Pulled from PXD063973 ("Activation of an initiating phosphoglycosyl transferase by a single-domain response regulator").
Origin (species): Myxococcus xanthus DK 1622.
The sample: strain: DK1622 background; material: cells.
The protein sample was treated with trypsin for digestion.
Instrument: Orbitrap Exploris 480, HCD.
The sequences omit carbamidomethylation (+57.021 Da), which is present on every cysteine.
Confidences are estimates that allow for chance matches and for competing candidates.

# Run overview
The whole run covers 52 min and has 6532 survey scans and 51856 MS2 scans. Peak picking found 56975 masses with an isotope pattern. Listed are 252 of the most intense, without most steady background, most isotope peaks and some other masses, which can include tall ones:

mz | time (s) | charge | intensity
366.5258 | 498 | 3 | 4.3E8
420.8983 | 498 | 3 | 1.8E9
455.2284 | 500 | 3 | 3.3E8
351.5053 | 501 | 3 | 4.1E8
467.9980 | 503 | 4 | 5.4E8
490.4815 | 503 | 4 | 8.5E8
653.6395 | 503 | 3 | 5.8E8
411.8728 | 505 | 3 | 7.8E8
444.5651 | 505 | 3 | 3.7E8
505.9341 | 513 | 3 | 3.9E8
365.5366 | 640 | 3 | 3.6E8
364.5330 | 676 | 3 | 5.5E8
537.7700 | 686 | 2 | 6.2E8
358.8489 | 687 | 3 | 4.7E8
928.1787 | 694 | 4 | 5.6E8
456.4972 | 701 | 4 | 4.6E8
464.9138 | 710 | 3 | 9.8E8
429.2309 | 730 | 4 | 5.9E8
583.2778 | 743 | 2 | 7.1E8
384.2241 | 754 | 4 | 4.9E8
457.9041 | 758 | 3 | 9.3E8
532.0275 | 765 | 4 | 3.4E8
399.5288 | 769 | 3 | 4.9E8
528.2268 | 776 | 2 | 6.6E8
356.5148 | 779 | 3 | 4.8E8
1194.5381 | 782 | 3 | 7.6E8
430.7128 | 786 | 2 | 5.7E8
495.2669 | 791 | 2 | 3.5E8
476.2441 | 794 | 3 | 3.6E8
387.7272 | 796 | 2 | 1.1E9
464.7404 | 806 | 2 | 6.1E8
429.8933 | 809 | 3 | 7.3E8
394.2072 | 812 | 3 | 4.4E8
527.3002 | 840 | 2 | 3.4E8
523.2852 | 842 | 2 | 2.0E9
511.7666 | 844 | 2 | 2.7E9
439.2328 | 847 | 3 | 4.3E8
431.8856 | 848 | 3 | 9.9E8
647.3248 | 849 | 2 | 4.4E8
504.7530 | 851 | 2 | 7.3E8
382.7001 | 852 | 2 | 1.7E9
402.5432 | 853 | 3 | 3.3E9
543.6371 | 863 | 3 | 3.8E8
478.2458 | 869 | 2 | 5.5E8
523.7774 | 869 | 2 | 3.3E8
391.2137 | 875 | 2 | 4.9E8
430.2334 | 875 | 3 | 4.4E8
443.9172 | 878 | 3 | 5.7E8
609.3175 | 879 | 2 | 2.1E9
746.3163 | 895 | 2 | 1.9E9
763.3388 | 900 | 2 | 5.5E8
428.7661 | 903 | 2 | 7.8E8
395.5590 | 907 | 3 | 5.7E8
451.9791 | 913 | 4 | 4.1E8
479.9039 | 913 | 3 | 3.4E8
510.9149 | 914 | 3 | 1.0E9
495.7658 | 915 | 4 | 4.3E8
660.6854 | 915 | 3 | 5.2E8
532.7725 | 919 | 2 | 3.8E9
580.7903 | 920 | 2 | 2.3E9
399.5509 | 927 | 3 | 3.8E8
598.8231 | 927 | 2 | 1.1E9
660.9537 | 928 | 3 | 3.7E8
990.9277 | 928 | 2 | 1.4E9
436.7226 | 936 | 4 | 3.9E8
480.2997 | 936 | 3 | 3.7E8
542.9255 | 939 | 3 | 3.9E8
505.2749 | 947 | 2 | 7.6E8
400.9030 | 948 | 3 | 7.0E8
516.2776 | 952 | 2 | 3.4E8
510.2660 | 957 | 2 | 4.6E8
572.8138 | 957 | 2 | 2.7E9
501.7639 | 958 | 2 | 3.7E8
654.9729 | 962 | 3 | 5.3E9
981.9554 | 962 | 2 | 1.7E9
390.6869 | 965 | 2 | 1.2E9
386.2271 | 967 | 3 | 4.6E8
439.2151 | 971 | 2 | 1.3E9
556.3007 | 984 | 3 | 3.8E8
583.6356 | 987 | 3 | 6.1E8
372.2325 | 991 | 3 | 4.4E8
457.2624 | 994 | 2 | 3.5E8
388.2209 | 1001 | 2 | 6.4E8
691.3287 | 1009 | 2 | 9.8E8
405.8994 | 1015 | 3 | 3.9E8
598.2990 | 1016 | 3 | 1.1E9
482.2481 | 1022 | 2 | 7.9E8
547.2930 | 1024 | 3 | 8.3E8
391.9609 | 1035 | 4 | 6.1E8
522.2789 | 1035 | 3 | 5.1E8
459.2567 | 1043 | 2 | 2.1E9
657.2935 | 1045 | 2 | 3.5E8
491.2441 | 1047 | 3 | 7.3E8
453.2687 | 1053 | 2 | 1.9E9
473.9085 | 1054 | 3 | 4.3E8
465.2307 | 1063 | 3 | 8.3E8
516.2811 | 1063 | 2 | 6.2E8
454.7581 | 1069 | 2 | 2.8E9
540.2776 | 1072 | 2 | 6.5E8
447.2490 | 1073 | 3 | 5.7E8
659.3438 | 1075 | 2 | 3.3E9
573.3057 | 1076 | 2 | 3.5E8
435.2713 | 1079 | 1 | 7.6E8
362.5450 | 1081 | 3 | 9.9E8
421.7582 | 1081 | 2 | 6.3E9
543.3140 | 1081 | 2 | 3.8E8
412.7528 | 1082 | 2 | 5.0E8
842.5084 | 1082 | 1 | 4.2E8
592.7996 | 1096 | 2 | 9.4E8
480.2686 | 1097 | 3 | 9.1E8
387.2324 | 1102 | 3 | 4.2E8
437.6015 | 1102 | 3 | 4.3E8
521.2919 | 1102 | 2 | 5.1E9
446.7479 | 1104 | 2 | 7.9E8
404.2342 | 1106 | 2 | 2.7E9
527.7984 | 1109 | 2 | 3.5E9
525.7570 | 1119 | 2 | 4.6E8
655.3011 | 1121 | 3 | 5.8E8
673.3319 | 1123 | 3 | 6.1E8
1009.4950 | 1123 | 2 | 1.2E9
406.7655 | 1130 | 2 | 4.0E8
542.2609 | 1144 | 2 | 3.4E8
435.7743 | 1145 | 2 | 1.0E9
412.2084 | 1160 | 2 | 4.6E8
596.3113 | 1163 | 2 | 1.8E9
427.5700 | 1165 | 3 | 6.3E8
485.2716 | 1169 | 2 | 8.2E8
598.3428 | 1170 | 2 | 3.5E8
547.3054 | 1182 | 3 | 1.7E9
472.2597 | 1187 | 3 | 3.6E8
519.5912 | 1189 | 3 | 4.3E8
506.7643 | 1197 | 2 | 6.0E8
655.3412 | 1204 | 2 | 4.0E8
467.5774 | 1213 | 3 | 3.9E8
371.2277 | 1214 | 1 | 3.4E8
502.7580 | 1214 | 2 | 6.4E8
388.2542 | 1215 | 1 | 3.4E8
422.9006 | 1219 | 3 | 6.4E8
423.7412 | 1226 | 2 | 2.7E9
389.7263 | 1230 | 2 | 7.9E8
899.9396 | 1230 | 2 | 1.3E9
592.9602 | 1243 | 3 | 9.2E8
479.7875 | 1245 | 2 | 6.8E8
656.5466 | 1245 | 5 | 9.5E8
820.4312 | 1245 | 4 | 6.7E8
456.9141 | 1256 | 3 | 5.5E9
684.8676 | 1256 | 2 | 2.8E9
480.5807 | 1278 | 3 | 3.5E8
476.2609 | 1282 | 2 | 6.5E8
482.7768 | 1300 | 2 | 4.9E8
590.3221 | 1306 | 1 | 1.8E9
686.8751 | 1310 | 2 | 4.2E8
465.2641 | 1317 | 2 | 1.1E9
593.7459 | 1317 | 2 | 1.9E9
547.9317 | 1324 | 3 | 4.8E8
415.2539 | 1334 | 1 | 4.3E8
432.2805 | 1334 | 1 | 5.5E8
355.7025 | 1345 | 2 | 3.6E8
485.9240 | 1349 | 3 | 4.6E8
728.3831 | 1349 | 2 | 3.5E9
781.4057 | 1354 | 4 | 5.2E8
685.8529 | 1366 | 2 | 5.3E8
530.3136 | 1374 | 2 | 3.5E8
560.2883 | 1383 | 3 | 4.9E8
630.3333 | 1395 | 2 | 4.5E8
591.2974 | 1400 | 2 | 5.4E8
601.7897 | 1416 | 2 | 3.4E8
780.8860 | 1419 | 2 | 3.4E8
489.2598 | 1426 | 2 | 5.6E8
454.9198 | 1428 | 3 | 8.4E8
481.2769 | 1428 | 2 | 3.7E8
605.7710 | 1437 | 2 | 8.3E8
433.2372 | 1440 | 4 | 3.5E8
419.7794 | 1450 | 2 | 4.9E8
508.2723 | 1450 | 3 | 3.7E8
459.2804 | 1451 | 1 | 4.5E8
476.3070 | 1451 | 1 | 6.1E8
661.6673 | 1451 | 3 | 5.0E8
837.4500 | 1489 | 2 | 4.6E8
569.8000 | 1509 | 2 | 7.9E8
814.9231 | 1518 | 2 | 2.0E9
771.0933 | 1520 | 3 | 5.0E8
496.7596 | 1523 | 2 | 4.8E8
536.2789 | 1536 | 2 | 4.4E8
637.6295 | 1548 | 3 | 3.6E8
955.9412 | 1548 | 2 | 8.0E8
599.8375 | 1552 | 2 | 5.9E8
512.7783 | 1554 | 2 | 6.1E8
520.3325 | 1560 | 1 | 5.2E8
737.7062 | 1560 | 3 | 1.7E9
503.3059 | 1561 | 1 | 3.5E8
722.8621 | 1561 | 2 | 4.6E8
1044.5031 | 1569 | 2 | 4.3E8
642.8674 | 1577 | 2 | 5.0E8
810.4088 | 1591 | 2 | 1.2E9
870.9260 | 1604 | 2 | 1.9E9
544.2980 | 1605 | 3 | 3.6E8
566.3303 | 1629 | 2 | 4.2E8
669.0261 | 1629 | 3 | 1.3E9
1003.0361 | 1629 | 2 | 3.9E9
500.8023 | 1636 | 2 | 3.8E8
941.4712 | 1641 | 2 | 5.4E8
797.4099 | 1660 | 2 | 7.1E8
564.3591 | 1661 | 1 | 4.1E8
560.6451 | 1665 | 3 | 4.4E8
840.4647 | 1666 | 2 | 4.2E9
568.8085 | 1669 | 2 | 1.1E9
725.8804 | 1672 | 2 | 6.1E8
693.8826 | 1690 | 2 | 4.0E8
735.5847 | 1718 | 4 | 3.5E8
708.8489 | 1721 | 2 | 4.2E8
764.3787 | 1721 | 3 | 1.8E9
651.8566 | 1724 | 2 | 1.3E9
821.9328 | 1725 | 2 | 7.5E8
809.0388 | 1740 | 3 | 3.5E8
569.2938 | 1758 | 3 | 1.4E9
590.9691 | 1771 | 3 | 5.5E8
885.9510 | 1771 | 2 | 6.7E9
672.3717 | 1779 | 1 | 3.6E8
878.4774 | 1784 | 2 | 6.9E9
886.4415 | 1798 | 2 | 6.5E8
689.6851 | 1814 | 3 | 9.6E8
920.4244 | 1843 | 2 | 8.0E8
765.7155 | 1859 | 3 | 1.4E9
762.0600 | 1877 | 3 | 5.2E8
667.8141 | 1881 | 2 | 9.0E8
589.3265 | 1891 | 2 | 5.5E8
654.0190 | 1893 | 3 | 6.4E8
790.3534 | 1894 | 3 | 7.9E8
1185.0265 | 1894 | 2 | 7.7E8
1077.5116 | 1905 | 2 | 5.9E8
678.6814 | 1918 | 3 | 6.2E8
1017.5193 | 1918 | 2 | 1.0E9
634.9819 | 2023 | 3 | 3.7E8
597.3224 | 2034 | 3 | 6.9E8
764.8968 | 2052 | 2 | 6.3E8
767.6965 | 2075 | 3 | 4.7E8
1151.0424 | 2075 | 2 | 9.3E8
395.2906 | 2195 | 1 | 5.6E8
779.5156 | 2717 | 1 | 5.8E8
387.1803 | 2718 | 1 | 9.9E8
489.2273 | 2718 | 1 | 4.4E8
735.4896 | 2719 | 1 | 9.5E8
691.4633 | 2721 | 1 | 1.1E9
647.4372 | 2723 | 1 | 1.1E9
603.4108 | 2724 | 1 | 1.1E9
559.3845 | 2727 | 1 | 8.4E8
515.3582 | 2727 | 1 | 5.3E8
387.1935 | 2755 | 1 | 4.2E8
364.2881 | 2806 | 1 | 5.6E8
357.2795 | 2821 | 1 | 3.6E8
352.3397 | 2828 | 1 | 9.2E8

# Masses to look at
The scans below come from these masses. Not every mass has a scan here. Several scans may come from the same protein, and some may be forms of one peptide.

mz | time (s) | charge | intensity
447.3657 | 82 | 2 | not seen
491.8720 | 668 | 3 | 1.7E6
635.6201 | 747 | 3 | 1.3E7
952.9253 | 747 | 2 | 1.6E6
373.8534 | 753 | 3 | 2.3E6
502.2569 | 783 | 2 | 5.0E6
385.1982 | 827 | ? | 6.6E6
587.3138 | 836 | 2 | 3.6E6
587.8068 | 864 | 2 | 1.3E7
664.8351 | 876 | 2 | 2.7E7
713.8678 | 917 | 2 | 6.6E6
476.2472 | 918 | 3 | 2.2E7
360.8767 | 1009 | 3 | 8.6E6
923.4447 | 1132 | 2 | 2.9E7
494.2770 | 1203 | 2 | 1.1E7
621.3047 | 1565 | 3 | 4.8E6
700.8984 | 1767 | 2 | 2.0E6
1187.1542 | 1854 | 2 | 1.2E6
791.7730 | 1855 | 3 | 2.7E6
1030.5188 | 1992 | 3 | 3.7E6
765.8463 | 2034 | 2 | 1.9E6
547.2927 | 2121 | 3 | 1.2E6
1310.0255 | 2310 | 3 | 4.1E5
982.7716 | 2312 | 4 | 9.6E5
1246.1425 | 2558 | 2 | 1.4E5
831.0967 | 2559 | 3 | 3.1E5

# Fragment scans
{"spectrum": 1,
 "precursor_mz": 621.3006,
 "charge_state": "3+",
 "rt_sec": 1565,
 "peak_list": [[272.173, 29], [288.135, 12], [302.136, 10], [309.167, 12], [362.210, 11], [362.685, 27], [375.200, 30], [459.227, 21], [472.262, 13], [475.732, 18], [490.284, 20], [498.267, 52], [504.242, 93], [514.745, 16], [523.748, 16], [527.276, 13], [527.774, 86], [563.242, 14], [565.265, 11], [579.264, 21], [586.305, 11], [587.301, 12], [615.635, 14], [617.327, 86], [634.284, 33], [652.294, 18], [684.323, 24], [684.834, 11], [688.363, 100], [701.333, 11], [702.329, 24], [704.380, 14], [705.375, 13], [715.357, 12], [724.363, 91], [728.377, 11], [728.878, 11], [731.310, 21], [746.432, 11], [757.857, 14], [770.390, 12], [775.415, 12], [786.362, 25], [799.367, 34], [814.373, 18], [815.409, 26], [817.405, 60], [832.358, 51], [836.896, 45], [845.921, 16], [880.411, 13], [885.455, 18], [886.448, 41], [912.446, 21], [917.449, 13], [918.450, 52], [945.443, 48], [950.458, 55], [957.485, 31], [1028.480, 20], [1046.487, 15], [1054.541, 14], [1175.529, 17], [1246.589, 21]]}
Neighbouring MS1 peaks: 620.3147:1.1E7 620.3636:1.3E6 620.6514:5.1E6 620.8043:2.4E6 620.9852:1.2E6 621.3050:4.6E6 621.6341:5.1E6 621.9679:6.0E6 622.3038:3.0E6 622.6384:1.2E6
Peptide candidates:
- EPEPQAFIPEPEPEPR (0.90)
Protein: MJ0042 family finger-like domain protein (MXAN_5723, Q1D0G2)
Interpreted peaks:
y2+ 272.173
y4+ 498.267
y6+ 724.363
y6++ 362.685
y8+ 950.458
y8++ 475.732
b6+ 652.294
b7+ 799.367
b8+ 912.446
b5-H2O+ 563.242
b6-H2O+ 634.284
precursor-NH3+++ 615.635

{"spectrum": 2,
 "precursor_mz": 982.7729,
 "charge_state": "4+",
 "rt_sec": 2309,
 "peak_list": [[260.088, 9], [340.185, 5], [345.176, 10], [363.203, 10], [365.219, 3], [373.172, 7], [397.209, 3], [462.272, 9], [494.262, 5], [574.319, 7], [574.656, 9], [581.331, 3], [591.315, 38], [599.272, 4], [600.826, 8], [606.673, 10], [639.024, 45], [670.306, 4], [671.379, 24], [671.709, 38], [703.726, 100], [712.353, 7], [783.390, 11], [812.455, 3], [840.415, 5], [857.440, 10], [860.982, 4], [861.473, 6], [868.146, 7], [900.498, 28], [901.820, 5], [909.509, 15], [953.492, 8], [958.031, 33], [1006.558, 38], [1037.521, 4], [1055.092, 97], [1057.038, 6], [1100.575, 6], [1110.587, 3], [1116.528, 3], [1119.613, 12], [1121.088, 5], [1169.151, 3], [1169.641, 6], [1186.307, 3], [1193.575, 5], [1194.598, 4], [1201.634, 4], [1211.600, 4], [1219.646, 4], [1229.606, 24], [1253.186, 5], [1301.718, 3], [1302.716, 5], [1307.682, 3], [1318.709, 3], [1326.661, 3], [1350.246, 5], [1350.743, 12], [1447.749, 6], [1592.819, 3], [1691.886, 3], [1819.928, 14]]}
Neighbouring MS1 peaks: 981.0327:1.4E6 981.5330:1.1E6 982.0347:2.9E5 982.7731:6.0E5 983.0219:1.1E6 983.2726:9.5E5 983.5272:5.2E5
Peptide candidates:
- GSDIPELAGLFEPPPAVEPPPPPPAIAAPPPPEPARPSR (0.99)
Protein: MJ0042 family finger-like domain protein (MXAN_5723, Q1D0G2)
Interpreted peaks:
y9+ 1006.558
y11++ 600.826
y16++ 812.455
y17++ 860.982
y17+++ 574.319
y18++ 909.509
y18+++ 606.673
y19++ 958.031
y19+++ 639.024
y20+++ 671.379
y21++ 1055.092
y21+++ 703.726
y22++ 1119.613
y23++ 1169.151
y25++ 1253.186
y26++ 1301.718
y26+++ 868.146
y27++ 1350.246
y27+++ 900.498
b3+ 260.088
b4+ 373.172
b6+ 599.272
b7+ 712.353
b8+ 783.390
b9+ 840.415
b10+ 953.492
b11+ 1100.575
b12+ 1229.606
b13+ 1326.661
b18+ 1819.928
b12-H2O+ 1211.600
a4+ 345.176
internal IPE 340.185
internal PPPA 363.203
internal PPAV 365.219
internal PAVE 397.209
internal PPPAV 462.272
internal PPAVE 494.262
internal PELAGL 581.331
internal PPPAVE 591.315
y17+++ isotope 574.656
y20+++ isotope 671.709
y27++ isotope 1350.743

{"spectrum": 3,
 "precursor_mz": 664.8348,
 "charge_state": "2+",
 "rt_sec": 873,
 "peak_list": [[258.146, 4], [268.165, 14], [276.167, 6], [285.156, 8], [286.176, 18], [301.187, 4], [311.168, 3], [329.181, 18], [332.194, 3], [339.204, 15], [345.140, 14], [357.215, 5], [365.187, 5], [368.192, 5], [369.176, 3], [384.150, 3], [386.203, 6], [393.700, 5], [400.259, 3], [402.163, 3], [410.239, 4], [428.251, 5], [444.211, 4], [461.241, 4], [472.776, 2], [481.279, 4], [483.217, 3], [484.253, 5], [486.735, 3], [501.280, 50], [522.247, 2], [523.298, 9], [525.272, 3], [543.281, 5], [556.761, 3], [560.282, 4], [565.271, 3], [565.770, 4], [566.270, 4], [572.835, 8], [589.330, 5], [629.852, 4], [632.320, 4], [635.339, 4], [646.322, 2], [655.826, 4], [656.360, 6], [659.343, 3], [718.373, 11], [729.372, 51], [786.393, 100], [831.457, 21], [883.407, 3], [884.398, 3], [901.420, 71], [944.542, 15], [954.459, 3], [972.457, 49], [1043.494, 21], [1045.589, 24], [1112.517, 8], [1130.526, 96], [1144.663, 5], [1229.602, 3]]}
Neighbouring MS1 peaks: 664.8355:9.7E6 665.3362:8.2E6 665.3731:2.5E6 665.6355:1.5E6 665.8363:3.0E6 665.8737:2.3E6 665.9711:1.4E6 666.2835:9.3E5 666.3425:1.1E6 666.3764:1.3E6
Peptide candidates: unknown
Seems to contain ions of: ANVTLLEKENAK/2 at m/z 665.37, with b3+ 285.156, y3+ 332.194, b4+ 386.203, y5+ 589.330, y6+ 718.373, y7+ 831.457, y8+ 944.542, y9+ 1045.589, y10+ 1144.663

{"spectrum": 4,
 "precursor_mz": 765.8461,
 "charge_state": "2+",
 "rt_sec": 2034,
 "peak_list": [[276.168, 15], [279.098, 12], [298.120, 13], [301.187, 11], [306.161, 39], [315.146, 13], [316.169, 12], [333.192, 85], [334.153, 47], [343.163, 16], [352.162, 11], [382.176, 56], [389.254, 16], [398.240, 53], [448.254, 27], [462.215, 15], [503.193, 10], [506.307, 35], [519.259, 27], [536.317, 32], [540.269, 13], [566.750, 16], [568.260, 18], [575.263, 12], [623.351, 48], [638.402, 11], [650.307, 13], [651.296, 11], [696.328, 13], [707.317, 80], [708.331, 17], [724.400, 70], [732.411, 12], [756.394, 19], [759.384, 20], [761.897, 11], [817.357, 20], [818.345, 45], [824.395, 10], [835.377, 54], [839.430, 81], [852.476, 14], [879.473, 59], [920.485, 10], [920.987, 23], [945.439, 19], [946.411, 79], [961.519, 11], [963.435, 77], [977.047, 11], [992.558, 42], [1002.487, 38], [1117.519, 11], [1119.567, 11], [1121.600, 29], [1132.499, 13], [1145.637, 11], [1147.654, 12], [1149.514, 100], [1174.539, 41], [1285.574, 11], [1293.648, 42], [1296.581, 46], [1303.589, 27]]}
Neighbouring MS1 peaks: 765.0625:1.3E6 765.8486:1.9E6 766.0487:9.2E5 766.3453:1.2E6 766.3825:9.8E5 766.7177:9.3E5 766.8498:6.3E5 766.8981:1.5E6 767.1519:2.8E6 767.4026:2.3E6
Peptide candidates:
- SFFWQQGMADWK (0.99)
Protein: MJ0042 family finger-like domain protein (MXAN_5723, Q1D0G2)
Interpreted peaks:
y2+ 333.192
y4+ 519.259
y5+ 650.307
y6+ 707.317
y7+ 835.377
y8+ 963.435
y9+ 1149.514
y9++ 575.263
y10+ 1296.581
b3+ 382.176
b4+ 568.260
y2-NH3+ 316.169
y7-H2O+ 817.357
y7-NH3+ 818.345
y8-H2O+ 945.439
y8-NH3+ 946.411
y9-NH3+ 1132.499
y9-NH3++ 566.750
internal FW-CO 306.161
internal WQ 315.146
internal FW 334.153
internal FWQ 462.215
Likely co-fragmented peptide: AILAHPEFIEGDYDTSFLTR/3 at m/z 765.71, with y2+ 276.168, y3+ 389.254, b5+ 506.307, y4+ 536.317, y5+ 623.351, y6+ 724.400, y7+ 839.430, b8+ 879.473, b9+ 992.558, y8+ 1002.487, y9+ 1117.519, b10+ 1121.600, y10+ 1174.539, b12+ 1293.648, y11+ 1303.589

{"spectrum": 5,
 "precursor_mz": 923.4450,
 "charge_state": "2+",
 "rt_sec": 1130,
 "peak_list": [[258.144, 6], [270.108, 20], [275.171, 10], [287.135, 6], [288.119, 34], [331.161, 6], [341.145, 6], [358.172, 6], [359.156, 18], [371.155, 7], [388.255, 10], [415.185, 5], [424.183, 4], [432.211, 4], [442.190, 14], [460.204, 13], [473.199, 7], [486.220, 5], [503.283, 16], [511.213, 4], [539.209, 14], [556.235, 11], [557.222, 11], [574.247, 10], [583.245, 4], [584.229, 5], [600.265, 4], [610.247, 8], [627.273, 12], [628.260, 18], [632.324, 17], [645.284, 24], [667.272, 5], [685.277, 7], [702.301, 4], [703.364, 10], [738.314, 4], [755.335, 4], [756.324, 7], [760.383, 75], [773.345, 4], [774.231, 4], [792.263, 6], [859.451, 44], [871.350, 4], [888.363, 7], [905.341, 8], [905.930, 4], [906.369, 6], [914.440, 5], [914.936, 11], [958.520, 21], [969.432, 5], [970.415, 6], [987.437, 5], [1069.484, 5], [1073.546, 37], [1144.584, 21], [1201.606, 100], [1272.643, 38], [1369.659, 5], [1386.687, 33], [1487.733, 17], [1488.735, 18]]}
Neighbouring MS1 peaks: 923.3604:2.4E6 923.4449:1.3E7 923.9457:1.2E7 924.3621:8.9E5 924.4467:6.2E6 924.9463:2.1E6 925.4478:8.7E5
Peptide candidates:
- ATDATNAGADVVGAEDLQK (0.99)
Protein: Large ribosomal subunit protein uL1 (rplA, Q1D7U6)
Interpreted peaks:
y2+ 275.171
y3+ 388.255
y4+ 503.283
y5+ 632.324
y6+ 703.364
y7+ 760.383
y8+ 859.451
y9+ 958.520
y10+ 1073.546
y11+ 1144.584
y12+ 1201.606
y13+ 1272.643
y14+ 1386.687
y15+ 1487.733
b3+ 288.119
b4+ 359.156
b5+ 460.204
b6+ 574.247
b7+ 645.284
b8+ 702.301
b9+ 773.345
b10+ 888.363
b11+ 987.437
y2-NH3+ 258.144
y14-NH3+ 1369.659
b3-H2O+ 270.108
b4-H2O+ 341.145
b5-H2O+ 442.190
b6-H2O+ 556.235
b6-NH3+ 557.222
b7-H2O+ 627.273
b7-NH3+ 628.260
b8-NH3+ 685.277
b9-H2O+ 755.335
b10-NH3+ 871.350
b11-H2O+ 969.432
b11-NH3+ 970.415
b12-NH3+ 1069.484
a4+ 331.161
a5+ 432.211
precursor-H2O++ 914.440
precursor-NH3++ 914.936
internal ATN 287.135
internal ATNA 358.172
internal EDLQ 486.220
y15+ isotope 1488.735

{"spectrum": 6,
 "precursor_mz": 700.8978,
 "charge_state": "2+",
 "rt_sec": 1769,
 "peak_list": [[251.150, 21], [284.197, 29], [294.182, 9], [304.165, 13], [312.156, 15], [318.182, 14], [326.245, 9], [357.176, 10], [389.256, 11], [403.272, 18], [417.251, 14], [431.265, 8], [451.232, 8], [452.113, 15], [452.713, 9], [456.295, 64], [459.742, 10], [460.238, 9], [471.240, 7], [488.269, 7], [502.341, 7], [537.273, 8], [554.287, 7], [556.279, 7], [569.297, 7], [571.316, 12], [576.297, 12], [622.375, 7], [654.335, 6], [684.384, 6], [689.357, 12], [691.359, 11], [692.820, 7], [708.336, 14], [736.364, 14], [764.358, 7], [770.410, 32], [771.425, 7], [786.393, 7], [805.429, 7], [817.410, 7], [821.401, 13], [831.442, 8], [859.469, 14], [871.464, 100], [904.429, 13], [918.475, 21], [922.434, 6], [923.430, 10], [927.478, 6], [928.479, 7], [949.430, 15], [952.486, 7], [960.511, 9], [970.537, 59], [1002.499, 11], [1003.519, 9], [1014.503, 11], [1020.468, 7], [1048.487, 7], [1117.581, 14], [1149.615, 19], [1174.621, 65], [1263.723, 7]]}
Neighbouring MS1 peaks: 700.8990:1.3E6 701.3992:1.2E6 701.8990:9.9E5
Peptide candidates:
- ILGFVTAQDPALR (0.99)
Protein: Ribonuclease, Rne/Rng family (MXAN_5640, Q1D0P4)
Interpreted peaks:
y4+ 456.295
y5+ 571.316
y7+ 770.410
y8+ 871.464
y9+ 970.537
y10+ 1117.581
y11+ 1174.621
b3+ 284.197
b4+ 431.265
y5-NH3+ 554.287
b9-H2O+ 927.478
b9-NH3+ 928.479
a4+ 403.272
internal GFV 304.165
internal LGF 318.182
internal LGFV 417.251

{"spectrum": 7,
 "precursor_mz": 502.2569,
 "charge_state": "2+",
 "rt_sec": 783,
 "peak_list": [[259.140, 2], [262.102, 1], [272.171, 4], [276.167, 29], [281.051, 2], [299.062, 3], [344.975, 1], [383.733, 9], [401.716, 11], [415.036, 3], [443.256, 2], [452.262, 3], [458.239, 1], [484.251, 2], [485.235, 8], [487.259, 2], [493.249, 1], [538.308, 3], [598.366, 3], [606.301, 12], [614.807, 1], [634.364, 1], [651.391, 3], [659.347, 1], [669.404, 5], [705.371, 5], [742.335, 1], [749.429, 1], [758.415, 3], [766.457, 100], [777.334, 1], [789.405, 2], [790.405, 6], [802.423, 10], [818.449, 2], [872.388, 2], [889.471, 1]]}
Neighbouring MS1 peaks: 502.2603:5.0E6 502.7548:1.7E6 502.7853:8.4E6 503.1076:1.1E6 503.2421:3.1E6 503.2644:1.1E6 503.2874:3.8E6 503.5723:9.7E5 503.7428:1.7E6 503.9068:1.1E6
Peptide candidates:
- NSPVGTCIR (0.90)
Protein: MJ0042 family finger-like domain protein (MXAN_5723, Q1D0G2)
Interpreted peaks:
y5+ 606.301
y6+ 705.371
y7+ 802.423
y7++ 401.716
precursor-H2O++ 493.249

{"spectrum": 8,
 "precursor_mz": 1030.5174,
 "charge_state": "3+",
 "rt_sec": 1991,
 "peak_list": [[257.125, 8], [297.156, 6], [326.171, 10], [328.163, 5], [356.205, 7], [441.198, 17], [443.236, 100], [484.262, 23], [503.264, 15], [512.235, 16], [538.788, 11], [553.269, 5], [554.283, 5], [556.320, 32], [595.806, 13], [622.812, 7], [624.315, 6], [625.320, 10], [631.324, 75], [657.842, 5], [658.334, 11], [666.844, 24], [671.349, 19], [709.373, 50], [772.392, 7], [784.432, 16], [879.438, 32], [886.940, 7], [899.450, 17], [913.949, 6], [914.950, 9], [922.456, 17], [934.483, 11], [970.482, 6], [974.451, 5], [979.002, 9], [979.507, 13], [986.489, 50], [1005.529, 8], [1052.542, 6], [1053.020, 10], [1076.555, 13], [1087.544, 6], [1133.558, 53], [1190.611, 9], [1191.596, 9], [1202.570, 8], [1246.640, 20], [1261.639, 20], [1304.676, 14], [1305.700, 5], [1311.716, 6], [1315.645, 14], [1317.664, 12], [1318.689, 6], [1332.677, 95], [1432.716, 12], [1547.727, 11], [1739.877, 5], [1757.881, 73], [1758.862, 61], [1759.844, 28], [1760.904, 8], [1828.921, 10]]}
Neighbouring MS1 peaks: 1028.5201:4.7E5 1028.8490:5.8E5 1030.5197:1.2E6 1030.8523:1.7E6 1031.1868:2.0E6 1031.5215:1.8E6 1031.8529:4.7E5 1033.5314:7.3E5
Peptide candidates:
- RAQQPQPQAANAAPLDDALFSDLDLPGNR (0.99)
Protein: MJ0042 family finger-like domain protein (MXAN_5723, Q1D0G2)
Interpreted peaks:
y4+ 443.236
y5+ 556.320
y6+ 671.349
y7+ 784.432
y8+ 899.450
y9+ 986.489
y10+ 1133.558
y11+ 1246.640
y12+ 1317.664
y13+ 1432.716
y14+ 1547.727
y16+ 1757.881
y16++ 879.438
y17+ 1828.921
y17++ 914.950
b3+ 356.205
b4+ 484.262
b6+ 709.373
b8+ 934.483
b9+ 1005.529
b9++ 503.264
b10+ 1076.555
b10++ 538.788
b11+ 1190.611
b11++ 595.806
b12+ 1261.639
b12++ 631.324
b13+ 1332.677
b13++ 666.844
b17++ 886.940
b18++ 922.456
b19++ 979.002
b20++ 1052.542
y16-H2O+ 1739.877
b12-NH3++ 622.812
b13-NH3+ 1315.645
b13-H2O++ 657.842
b13-NH3++ 658.334
b18-NH3++ 913.949
b19-NH3++ 970.482
b21-NH3++ 1087.544
a13+ 1304.676
internal QQ 257.125
internal PQA 297.156
internal PLD 326.171
internal AQQ 328.163
internal PLDD 441.198
internal PLDDA 512.235
internal PQAANA 553.269
internal PLDDAL 625.320
b19++ isotope 979.507

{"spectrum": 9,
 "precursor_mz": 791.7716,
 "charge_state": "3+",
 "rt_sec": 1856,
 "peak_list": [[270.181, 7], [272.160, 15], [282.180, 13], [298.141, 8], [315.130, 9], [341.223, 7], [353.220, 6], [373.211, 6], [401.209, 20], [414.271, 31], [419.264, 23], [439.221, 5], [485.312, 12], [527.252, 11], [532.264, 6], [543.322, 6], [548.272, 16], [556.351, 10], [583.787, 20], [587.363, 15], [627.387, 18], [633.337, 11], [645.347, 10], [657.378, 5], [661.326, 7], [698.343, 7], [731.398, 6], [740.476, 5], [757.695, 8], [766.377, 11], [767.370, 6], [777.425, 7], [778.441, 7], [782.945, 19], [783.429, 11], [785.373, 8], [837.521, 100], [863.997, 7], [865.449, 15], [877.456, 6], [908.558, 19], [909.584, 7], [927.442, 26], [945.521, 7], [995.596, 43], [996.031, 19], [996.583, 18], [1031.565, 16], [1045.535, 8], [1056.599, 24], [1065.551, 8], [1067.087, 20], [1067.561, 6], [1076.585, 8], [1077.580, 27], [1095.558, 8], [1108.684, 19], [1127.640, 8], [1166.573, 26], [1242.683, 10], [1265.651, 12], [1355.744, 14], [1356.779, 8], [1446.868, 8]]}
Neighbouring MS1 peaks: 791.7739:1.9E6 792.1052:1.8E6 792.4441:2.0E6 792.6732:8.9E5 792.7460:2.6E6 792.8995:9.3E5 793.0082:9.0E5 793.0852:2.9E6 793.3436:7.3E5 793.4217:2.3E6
Peptide candidates:
- SLAEPEASAAPAAVISAPIAAAPVAK (0.99)
Protein: MJ0042 family finger-like domain protein (MXAN_5723, Q1D0G2)
Interpreted peaks:
y4+ 414.271
y5+ 485.312
y6+ 556.351
y7+ 627.387
y8+ 740.476
y9+ 837.521
y9++ 419.264
y10+ 908.558
y11+ 995.596
y12+ 1108.684
y16+ 1446.868
b3+ 272.160
b4+ 401.209
b7+ 698.343
b8+ 785.373
b10+ 927.442
b12+ 1095.558
b13+ 1166.573
b14+ 1265.651
b8-H2O+ 767.370
a4+ 373.211
internal AEP 298.141
internal APIA 353.220
internal PEASAA 527.252

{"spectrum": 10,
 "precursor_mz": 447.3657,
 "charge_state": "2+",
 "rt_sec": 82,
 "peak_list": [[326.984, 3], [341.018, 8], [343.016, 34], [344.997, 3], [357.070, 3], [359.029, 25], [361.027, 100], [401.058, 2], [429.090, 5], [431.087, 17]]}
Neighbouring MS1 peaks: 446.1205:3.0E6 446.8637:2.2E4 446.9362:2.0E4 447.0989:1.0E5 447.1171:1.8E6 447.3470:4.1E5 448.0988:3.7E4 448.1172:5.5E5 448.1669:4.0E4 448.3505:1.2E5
Peptide candidates: unidentified

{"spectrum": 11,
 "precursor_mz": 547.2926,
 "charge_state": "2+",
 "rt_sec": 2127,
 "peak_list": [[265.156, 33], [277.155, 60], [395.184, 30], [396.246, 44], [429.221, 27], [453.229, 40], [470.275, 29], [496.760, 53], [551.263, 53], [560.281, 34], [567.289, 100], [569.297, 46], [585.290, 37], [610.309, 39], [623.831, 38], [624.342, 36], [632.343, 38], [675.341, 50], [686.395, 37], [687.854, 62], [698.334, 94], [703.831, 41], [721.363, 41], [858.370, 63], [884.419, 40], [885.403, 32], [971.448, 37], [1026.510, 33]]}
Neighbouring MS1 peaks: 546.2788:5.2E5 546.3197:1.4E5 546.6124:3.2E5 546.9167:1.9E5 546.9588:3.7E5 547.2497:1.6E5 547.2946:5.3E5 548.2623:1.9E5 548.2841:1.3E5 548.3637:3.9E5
Peptide candidates: none found

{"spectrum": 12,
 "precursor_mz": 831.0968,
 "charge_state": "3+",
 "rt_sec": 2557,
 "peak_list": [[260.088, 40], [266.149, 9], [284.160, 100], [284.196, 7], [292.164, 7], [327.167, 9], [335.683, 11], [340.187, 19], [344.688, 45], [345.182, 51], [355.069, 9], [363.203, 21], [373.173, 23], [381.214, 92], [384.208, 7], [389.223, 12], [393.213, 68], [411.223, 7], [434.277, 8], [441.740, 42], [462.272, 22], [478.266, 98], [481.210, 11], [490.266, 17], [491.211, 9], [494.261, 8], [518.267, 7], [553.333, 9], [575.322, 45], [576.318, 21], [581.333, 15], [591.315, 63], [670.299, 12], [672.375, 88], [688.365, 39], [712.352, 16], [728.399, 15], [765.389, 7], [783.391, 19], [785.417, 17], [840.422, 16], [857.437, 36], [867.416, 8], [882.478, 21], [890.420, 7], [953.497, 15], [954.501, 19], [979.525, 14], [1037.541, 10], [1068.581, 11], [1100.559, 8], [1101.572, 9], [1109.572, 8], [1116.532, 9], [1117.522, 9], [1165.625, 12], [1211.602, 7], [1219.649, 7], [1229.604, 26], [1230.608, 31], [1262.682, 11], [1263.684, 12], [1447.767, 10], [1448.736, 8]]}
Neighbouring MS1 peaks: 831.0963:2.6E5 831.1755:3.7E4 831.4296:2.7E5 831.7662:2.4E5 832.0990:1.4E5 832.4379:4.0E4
Compared with scan 2, the neutral mass is about 1436.79 Da lighter. Recurring here: that scan's b3+, b4+, b7+, b8+, b9+, b10+, b11+ and b12+.
Peptide candidates:
- GSDIPELAGLFEPPPAVEPPPPPPA (0.99)
Protein: MJ0042 family finger-like domain protein (MXAN_5723, Q1D0G2)
Interpreted peaks:
y3+ 284.160
y4+ 381.214
y5+ 478.266
y6+ 575.322
y7+ 672.375
y11+ 1068.581
y12+ 1165.625
y13+ 1262.682
b3+ 260.088
b4+ 373.173
b7+ 712.352
b8+ 783.391
b9+ 840.422
b10+ 953.497
b11+ 1100.559
b12+ 1229.604
y3-H2O+ 266.149
y4-H2O+ 363.203
y9-H2O+ 882.478
b8-H2O+ 765.389
b12-H2O+ 1211.602
internal IPE 340.187
internal AGLF 389.223
internal PELA 411.223
internal PPPAV 462.272
internal PPAVE 494.261
internal PELAGL 581.333
internal PPPAVE 591.315
b12+ isotope 1230.608
y13+ isotope 1263.684

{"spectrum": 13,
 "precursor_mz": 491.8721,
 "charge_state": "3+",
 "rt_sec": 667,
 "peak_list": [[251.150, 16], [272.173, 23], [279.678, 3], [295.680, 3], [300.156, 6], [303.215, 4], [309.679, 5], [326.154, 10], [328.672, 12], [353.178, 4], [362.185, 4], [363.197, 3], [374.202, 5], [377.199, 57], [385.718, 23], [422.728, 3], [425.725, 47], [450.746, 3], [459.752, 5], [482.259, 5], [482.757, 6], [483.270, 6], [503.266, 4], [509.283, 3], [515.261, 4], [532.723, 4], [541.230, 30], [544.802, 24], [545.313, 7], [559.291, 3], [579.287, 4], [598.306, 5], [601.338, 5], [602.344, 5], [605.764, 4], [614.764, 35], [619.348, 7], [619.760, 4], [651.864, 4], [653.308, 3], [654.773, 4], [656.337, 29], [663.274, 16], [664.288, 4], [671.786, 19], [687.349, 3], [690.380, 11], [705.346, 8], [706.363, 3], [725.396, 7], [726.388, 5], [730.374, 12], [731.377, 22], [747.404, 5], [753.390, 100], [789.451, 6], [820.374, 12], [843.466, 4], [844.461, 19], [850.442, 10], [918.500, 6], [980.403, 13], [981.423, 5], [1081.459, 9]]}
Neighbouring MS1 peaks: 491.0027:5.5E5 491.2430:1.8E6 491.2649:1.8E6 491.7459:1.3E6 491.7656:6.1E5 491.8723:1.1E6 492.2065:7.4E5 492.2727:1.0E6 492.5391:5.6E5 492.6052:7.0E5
Peptide candidates:
- MNFTCDNCQKR (0.99)
Protein: MJ0042 family finger-like domain protein (MXAN_5723, Q1D0G2)
Interpreted peaks:
y2+ 303.215
y5+ 705.346
y5++ 353.178
y6+ 820.374
y7+ 980.403
y8+ 1081.459
y8++ 541.230
y9++ 614.764
y10++ 671.786
y9-H2O++ 605.764
y10-NH3++ 663.274

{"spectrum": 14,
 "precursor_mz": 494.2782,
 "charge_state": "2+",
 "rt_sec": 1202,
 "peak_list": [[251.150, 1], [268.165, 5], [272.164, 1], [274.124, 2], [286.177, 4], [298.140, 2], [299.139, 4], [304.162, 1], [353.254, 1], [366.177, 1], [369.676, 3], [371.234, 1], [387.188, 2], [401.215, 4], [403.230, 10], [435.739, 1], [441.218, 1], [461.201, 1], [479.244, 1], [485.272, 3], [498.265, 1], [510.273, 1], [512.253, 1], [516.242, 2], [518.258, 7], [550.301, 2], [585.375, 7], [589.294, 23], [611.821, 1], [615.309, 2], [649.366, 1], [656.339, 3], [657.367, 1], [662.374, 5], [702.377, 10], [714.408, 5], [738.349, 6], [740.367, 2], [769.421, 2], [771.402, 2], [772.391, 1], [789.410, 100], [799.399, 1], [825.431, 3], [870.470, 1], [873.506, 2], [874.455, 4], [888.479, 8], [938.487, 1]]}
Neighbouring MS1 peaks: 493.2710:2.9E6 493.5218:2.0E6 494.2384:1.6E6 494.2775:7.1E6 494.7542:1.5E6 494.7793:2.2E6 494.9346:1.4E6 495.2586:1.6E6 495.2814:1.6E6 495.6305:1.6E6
Peptide candidates:
- VVSLADVER (0.99)
Protein: MJ0042 family finger-like domain protein (MXAN_5723, Q1D0G2)
Interpreted peaks:
y2+ 304.162
y3+ 403.230
y4+ 518.258
y5+ 589.294
y6+ 702.377
y7+ 789.410
y8+ 888.479
b3+ 286.177
y7-H2O+ 771.402
y7-NH3+ 772.391
y8-H2O+ 870.470
y8-H2O++ 435.739
b3-H2O+ 268.165
precursor-H2O++ 485.272
internal SLAD 387.188

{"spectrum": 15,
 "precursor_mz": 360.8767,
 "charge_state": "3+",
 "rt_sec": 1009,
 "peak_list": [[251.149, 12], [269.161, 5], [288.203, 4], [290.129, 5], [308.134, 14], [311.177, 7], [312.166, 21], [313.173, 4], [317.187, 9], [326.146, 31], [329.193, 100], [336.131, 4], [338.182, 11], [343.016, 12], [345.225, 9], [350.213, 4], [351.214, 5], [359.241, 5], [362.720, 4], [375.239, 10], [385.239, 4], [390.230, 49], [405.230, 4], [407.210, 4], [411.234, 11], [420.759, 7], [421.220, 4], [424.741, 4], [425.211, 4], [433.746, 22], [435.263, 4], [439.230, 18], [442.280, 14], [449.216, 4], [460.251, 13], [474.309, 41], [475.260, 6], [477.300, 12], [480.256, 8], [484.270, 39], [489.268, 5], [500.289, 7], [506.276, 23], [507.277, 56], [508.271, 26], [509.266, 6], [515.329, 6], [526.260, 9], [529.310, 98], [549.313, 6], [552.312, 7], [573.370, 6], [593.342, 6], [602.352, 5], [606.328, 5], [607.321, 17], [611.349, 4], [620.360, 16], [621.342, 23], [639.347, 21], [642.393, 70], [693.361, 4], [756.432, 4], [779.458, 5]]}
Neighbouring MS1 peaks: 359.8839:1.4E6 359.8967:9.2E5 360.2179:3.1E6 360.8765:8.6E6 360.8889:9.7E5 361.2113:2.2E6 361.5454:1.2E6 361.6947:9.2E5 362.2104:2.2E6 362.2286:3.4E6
Peptide candidates:
- LTSHISIPGR (0.99)
Protein: Ribonuclease, Rne/Rng family (MXAN_5640, Q1D0P4)
Interpreted peaks:
y3+ 329.193
y4+ 442.280
y5+ 529.310
y6+ 642.393
y7+ 779.458
y7++ 390.230
y8++ 433.746
y9++ 484.270
b4+ 439.230
b5+ 552.312
b6+ 639.347
y3-NH3+ 312.166
y8-H2O++ 424.741
y9-H2O++ 475.260
b4-H2O+ 421.220
b6-H2O+ 621.342
a4+ 411.234
a6+ 611.349
internal HI 251.149
internal TSH-H2O 308.134
internal TSH 326.146
internal SHI 338.182
internal SHIS 425.211

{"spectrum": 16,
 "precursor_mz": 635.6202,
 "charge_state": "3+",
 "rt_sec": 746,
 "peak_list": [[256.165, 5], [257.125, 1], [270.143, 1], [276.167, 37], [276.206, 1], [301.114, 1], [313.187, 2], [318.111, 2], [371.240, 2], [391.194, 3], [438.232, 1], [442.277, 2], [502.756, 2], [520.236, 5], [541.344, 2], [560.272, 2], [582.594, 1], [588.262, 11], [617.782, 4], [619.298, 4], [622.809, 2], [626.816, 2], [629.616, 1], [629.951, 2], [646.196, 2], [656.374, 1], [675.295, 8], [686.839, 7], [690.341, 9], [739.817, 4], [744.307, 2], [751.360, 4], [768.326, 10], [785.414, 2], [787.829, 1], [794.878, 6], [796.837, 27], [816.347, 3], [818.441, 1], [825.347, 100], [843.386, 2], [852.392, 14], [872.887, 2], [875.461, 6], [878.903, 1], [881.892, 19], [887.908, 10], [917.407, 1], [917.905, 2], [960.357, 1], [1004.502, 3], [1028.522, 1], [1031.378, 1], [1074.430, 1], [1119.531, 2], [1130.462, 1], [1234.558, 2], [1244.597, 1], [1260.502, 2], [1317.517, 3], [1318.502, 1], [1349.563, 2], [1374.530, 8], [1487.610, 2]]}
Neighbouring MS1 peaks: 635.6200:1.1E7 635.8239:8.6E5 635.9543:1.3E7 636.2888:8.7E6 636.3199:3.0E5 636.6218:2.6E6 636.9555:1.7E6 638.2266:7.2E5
Peptide candidates:
- AALGGGEDDDEGKAVEDTR (0.99)
Protein: MJ0042 family finger-like domain protein (MXAN_5723, Q1D0G2)
Interpreted peaks:
y2+ 276.167
y3+ 391.194
y4+ 520.236
y5+ 619.298
y6+ 690.341
y7+ 818.441
y8+ 875.461
y8++ 438.232
y9+ 1004.502
y9++ 502.756
y10+ 1119.531
y10++ 560.272
y11+ 1234.558
y11++ 617.782
y12++ 675.295
y13++ 739.817
y14++ 768.326
y15++ 796.837
y16++ 825.347
y17++ 881.892
y17+++ 588.262
y18++ 917.407
b3+ 256.165
b4+ 313.187
y15-H2O++ 787.829
y16-H2O++ 816.347
y17-H2O++ 872.887
precursor-H2O+++ 629.616
precursor-NH3+++ 629.951
internal GGGE 301.114
y18++ isotope 917.905

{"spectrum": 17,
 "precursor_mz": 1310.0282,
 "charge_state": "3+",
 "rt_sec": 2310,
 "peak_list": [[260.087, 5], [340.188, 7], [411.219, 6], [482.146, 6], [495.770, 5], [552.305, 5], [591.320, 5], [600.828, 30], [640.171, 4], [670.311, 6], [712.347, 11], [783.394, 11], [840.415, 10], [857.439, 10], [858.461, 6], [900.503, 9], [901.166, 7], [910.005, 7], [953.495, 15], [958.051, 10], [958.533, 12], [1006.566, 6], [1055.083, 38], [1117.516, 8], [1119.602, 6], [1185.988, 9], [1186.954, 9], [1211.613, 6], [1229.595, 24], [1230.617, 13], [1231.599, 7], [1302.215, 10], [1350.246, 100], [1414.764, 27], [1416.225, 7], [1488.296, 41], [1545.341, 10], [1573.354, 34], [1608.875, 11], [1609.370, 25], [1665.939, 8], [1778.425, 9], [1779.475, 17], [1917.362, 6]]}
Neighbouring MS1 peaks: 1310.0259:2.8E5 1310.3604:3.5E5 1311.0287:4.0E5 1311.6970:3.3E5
The same neutral mass as scan 2, at another charge and at about the same time. Recurring here: scan 2's b8+, b9+, b10+, b12+, y11++, y21++, y22++ and y27++.
Peptide candidates:
- GSDIPELAGLFEPPPAVEPPPPPPAIAAPPPPEPARPSR (0.90)
Protein: MJ0042 family finger-like domain protein (MXAN_5723, Q1D0G2)
Interpreted peaks:
y10++ 552.305
y11++ 600.828
y20++ 1006.566
y21++ 1055.083
y22++ 1119.602
y27++ 1350.246
y28++ 1414.764
y29++ 1488.296
y31++ 1573.354
y32++ 1608.875
y35++ 1778.425
b3+ 260.087
b7+ 712.347
b8+ 783.394
b9+ 840.415
b10+ 953.495
b12+ 1229.595
y18-H2O++ 900.503
b12-H2O+ 1211.613
internal IPE 340.188
y32++ isotope 1609.370

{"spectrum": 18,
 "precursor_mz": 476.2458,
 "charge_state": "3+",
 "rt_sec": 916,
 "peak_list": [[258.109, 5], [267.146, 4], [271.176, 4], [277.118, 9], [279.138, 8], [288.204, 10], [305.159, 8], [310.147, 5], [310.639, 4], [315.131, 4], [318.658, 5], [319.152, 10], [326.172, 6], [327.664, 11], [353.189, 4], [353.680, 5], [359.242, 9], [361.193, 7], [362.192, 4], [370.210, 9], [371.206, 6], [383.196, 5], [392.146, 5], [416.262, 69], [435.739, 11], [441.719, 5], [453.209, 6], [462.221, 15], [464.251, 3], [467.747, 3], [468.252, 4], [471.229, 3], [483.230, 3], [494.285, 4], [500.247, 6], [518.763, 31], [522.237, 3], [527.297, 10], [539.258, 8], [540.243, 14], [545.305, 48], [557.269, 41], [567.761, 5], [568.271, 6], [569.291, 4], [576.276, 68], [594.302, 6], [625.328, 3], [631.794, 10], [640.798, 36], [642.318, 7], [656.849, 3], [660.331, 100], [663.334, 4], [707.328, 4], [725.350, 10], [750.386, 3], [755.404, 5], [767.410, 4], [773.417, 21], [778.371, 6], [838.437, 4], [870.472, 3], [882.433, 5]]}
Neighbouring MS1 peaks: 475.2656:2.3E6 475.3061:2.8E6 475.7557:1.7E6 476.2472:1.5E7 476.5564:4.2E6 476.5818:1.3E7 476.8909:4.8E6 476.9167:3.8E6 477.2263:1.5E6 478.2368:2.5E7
Peptide candidates:
- NKQEGPLDEGALR (0.99)
Protein: MJ0042 family finger-like domain protein (MXAN_5723, Q1D0G2)
Interpreted peaks:
y2+ 288.204
y3+ 359.242
y4+ 416.262
y5+ 545.305
y6+ 660.331
y7+ 773.417
y8+ 870.472
y8++ 435.739
y9++ 464.251
y12++ 656.849
b3+ 371.206
b4+ 500.247
b5+ 557.269
b5++ 279.138
b6++ 327.664
b7+ 767.410
b8+ 882.433
b8++ 441.719
y2-NH3+ 271.176
y5-H2O+ 527.297
y6-H2O+ 642.318
y7-H2O+ 755.404
b5-H2O+ 539.258
b5-NH3+ 540.243
b6-H2O++ 318.658
b6-NH3++ 319.152
b7-NH3+ 750.386
internal QE 258.109
internal QEG 315.131
internal PLD 326.172
internal GPLD 383.196

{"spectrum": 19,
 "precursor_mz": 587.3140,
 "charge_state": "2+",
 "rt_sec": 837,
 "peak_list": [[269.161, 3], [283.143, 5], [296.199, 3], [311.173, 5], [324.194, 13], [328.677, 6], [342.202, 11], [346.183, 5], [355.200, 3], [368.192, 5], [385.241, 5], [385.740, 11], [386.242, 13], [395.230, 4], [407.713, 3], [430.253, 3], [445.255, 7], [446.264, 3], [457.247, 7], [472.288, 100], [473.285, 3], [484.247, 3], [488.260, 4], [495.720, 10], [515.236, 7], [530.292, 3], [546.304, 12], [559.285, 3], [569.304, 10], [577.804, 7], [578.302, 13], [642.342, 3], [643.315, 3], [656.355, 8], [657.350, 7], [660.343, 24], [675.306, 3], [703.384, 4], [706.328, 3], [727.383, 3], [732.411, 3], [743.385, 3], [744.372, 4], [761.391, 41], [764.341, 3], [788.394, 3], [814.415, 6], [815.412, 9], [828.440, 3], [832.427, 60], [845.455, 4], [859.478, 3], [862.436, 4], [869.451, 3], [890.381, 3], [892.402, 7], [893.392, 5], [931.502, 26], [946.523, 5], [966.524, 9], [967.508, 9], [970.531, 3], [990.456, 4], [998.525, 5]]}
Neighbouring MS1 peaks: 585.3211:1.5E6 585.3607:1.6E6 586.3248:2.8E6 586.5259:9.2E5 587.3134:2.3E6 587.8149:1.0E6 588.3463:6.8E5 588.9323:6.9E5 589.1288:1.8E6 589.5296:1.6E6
Peptide candidates:
- ELVATNTVNGR (0.99)
Protein: MJ0042 family finger-like domain protein (MXAN_5723, Q1D0G2)
Interpreted peaks:
y3+ 346.183
y4+ 445.255
y5+ 546.304
y6+ 660.343
y7+ 761.391
y8+ 832.427
y9+ 931.502
b3+ 342.202
b8+ 828.440
y6-NH3+ 643.315
y7-H2O+ 743.385
y7-NH3+ 744.372
y8-H2O+ 814.415
y8-NH3+ 815.412
y8-H2O++ 407.713
y9-H2O++ 457.247
b3-H2O+ 324.194
b4-H2O+ 395.230
precursor-H2O++ 578.302

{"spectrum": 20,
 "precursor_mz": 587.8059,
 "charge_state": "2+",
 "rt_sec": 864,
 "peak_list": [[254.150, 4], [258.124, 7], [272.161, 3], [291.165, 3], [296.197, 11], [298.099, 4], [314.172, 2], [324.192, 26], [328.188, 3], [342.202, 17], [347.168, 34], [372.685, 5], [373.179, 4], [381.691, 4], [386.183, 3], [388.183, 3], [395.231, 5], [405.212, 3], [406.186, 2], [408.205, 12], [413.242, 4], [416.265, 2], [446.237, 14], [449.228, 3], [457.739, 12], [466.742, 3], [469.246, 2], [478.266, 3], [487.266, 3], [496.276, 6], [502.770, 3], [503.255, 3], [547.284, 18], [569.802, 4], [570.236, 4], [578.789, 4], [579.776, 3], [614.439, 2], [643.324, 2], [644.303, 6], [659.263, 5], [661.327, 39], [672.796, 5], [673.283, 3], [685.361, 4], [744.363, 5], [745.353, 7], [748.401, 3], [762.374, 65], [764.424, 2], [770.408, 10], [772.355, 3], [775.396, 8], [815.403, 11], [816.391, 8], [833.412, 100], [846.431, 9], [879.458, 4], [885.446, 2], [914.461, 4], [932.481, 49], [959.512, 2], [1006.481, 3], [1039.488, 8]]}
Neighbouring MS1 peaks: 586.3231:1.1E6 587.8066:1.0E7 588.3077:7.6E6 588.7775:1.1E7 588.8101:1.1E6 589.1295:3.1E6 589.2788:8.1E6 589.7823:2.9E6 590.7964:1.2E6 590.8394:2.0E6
Relative to scan 19, this peptide measures about 0.98 Da heavier. Shared peaks include that scan's b3+. Shifted by that mass: that scan's y3+ to 347.168, y4+ to 446.237, y5+ to 547.284, y6+ to 661.327, y7+ to 762.374.
Peptide candidates:
- ELVATNTVN(+0.98)GR (0.95)
Protein: MJ0042 family finger-like domain protein (MXAN_5723, Q1D0G2)
Interpreted peaks:
y3+ 347.168
y4+ 446.237
y5+ 547.284
y6+ 661.327
y7+ 762.374
y7++ 381.691
y8+ 833.412
y9+ 932.481
y9++ 466.742
b3+ 342.202
b4+ 413.242
y6-NH3+ 644.303
y7-H2O+ 744.363
y7-NH3+ 745.353
y7-H2O++ 372.685
y7-NH3++ 373.179
y8-H2O+ 815.403
y8-NH3+ 816.391
y8-H2O++ 408.205
y9-H2O+ 914.461
y9-H2O++ 457.739
b3-H2O+ 324.192
b4-H2O+ 395.231
b5-H2O+ 496.276
internal VAT-H2O 254.150
internal VAT 272.161
internal ATNT 388.183

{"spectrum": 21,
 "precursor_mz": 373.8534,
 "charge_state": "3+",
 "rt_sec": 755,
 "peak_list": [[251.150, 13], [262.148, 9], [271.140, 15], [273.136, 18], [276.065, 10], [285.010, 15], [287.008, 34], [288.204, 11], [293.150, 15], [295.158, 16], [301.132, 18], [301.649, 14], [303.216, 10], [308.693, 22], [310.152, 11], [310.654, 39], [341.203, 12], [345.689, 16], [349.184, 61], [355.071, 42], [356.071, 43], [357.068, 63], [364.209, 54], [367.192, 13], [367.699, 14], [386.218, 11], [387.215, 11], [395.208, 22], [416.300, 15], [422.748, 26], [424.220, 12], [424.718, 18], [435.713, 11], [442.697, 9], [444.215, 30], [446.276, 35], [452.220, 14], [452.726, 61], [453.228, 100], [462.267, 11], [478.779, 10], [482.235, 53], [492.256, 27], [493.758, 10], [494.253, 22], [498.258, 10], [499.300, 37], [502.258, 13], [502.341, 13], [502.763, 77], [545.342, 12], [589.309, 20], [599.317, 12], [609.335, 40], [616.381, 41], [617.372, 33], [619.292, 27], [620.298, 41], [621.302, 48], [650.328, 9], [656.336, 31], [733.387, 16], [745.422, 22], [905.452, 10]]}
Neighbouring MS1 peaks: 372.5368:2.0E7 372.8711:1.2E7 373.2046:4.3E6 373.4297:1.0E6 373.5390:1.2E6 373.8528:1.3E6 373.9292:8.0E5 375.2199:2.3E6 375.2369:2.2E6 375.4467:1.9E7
Peptide candidates:
- DCVEAELRK (0.99)
Protein: MJ0042 family finger-like domain protein (MXAN_5723, Q1D0G2)
Interpreted peaks:
y2+ 303.216
y3+ 416.300
y4+ 545.342
y5+ 616.381
y5++ 308.693
y6+ 745.422
y7++ 422.748
y8++ 502.763
b2+ 276.065
y6-H2O++ 364.209
y8-H2O++ 493.758
y8-NH3++ 494.253

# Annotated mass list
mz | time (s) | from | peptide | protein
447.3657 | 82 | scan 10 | unknown | -
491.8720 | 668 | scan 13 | MNFTCDNCQKR | MJ0042 family finger-like domain protein (Q1D0G2)
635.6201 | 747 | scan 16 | AALGGGEDDDEGKAVEDTR | MJ0042 family finger-like domain protein (Q1D0G2)
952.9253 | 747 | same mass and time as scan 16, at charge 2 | AALGGGEDDDEGKAVEDTR | MJ0042 family finger-like domain protein (Q1D0G2)
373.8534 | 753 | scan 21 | DCVEAELRK | MJ0042 family finger-like domain protein (Q1D0G2)
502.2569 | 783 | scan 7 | NSPVGTCIR | MJ0042 family finger-like domain protein (Q1D0G2)
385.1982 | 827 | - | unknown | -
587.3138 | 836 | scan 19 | ELVATNTVNGR | MJ0042 family finger-like domain protein (Q1D0G2)
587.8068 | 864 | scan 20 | ELVATNTVN(+0.98)GR | MJ0042 family finger-like domain protein (Q1D0G2)
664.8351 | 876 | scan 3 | unknown | -
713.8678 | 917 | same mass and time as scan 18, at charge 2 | NKQEGPLDEGALR | MJ0042 family finger-like domain protein (Q1D0G2)
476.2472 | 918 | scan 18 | NKQEGPLDEGALR | MJ0042 family finger-like domain protein (Q1D0G2)
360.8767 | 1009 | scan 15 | LTSHISIPGR | Ribonuclease, Rne/Rng family (Q1D0P4)
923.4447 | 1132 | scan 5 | ATDATNAGADVVGAEDLQK | rplA
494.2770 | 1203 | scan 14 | VVSLADVER | MJ0042 family finger-like domain protein (Q1D0G2)
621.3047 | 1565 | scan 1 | EPEPQAFIPEPEPEPR | MJ0042 family finger-like domain protein (Q1D0G2)
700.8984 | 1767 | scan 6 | ILGFVTAQDPALR | Ribonuclease, Rne/Rng family (Q1D0P4)
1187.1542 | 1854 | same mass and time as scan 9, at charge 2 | SLAEPEASAAPAAVISAPIAAAPVAK | MJ0042 family finger-like domain protein (Q1D0G2)
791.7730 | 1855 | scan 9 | SLAEPEASAAPAAVISAPIAAAPVAK | MJ0042 family finger-like domain protein (Q1D0G2)
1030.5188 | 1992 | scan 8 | RAQQPQPQAANAAPLDDALFSDLDLPGNR | MJ0042 family finger-like domain protein (Q1D0G2)
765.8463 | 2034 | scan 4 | SFFWQQGMADWK | MJ0042 family finger-like domain protein (Q1D0G2)
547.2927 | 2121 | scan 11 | unknown | -
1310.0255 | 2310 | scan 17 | GSDIPELAGLFEPPPAVEPPPPPPAIAAPPPPEPARPSR | MJ0042 family finger-like domain protein (Q1D0G2)
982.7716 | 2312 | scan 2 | GSDIPELAGLFEPPPAVEPPPPPPAIAAPPPPEPARPSR | MJ0042 family finger-like domain protein (Q1D0G2)
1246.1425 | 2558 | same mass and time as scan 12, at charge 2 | GSDIPELAGLFEPPPAVEPPPPPPA | MJ0042 family finger-like domain protein (Q1D0G2)
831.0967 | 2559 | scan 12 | GSDIPELAGLFEPPPAVEPPPPPPA | MJ0042 family finger-like domain protein (Q1D0G2)

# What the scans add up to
- Scans 1, 2, 4, 7, 8, 9, 12, 13, 14, 16, 17, 18, 19, 20 and 21: 13 peptides of MJ0042 family finger-like domain protein (MXAN_5723, Q1D0G2). These scans cover residues 1-11, 48-56, 63-88, 121-156, 158-196, 203-218, 259-287, 309-327, 499-507 and 541-549 of its 577 residues.
- Scans 6 and 15: 2 peptides of Ribonuclease, Rne/Rng family (MXAN_5640, Q1D0P4). These scans cover residues 385-394 and 508-520 of its 936 residues.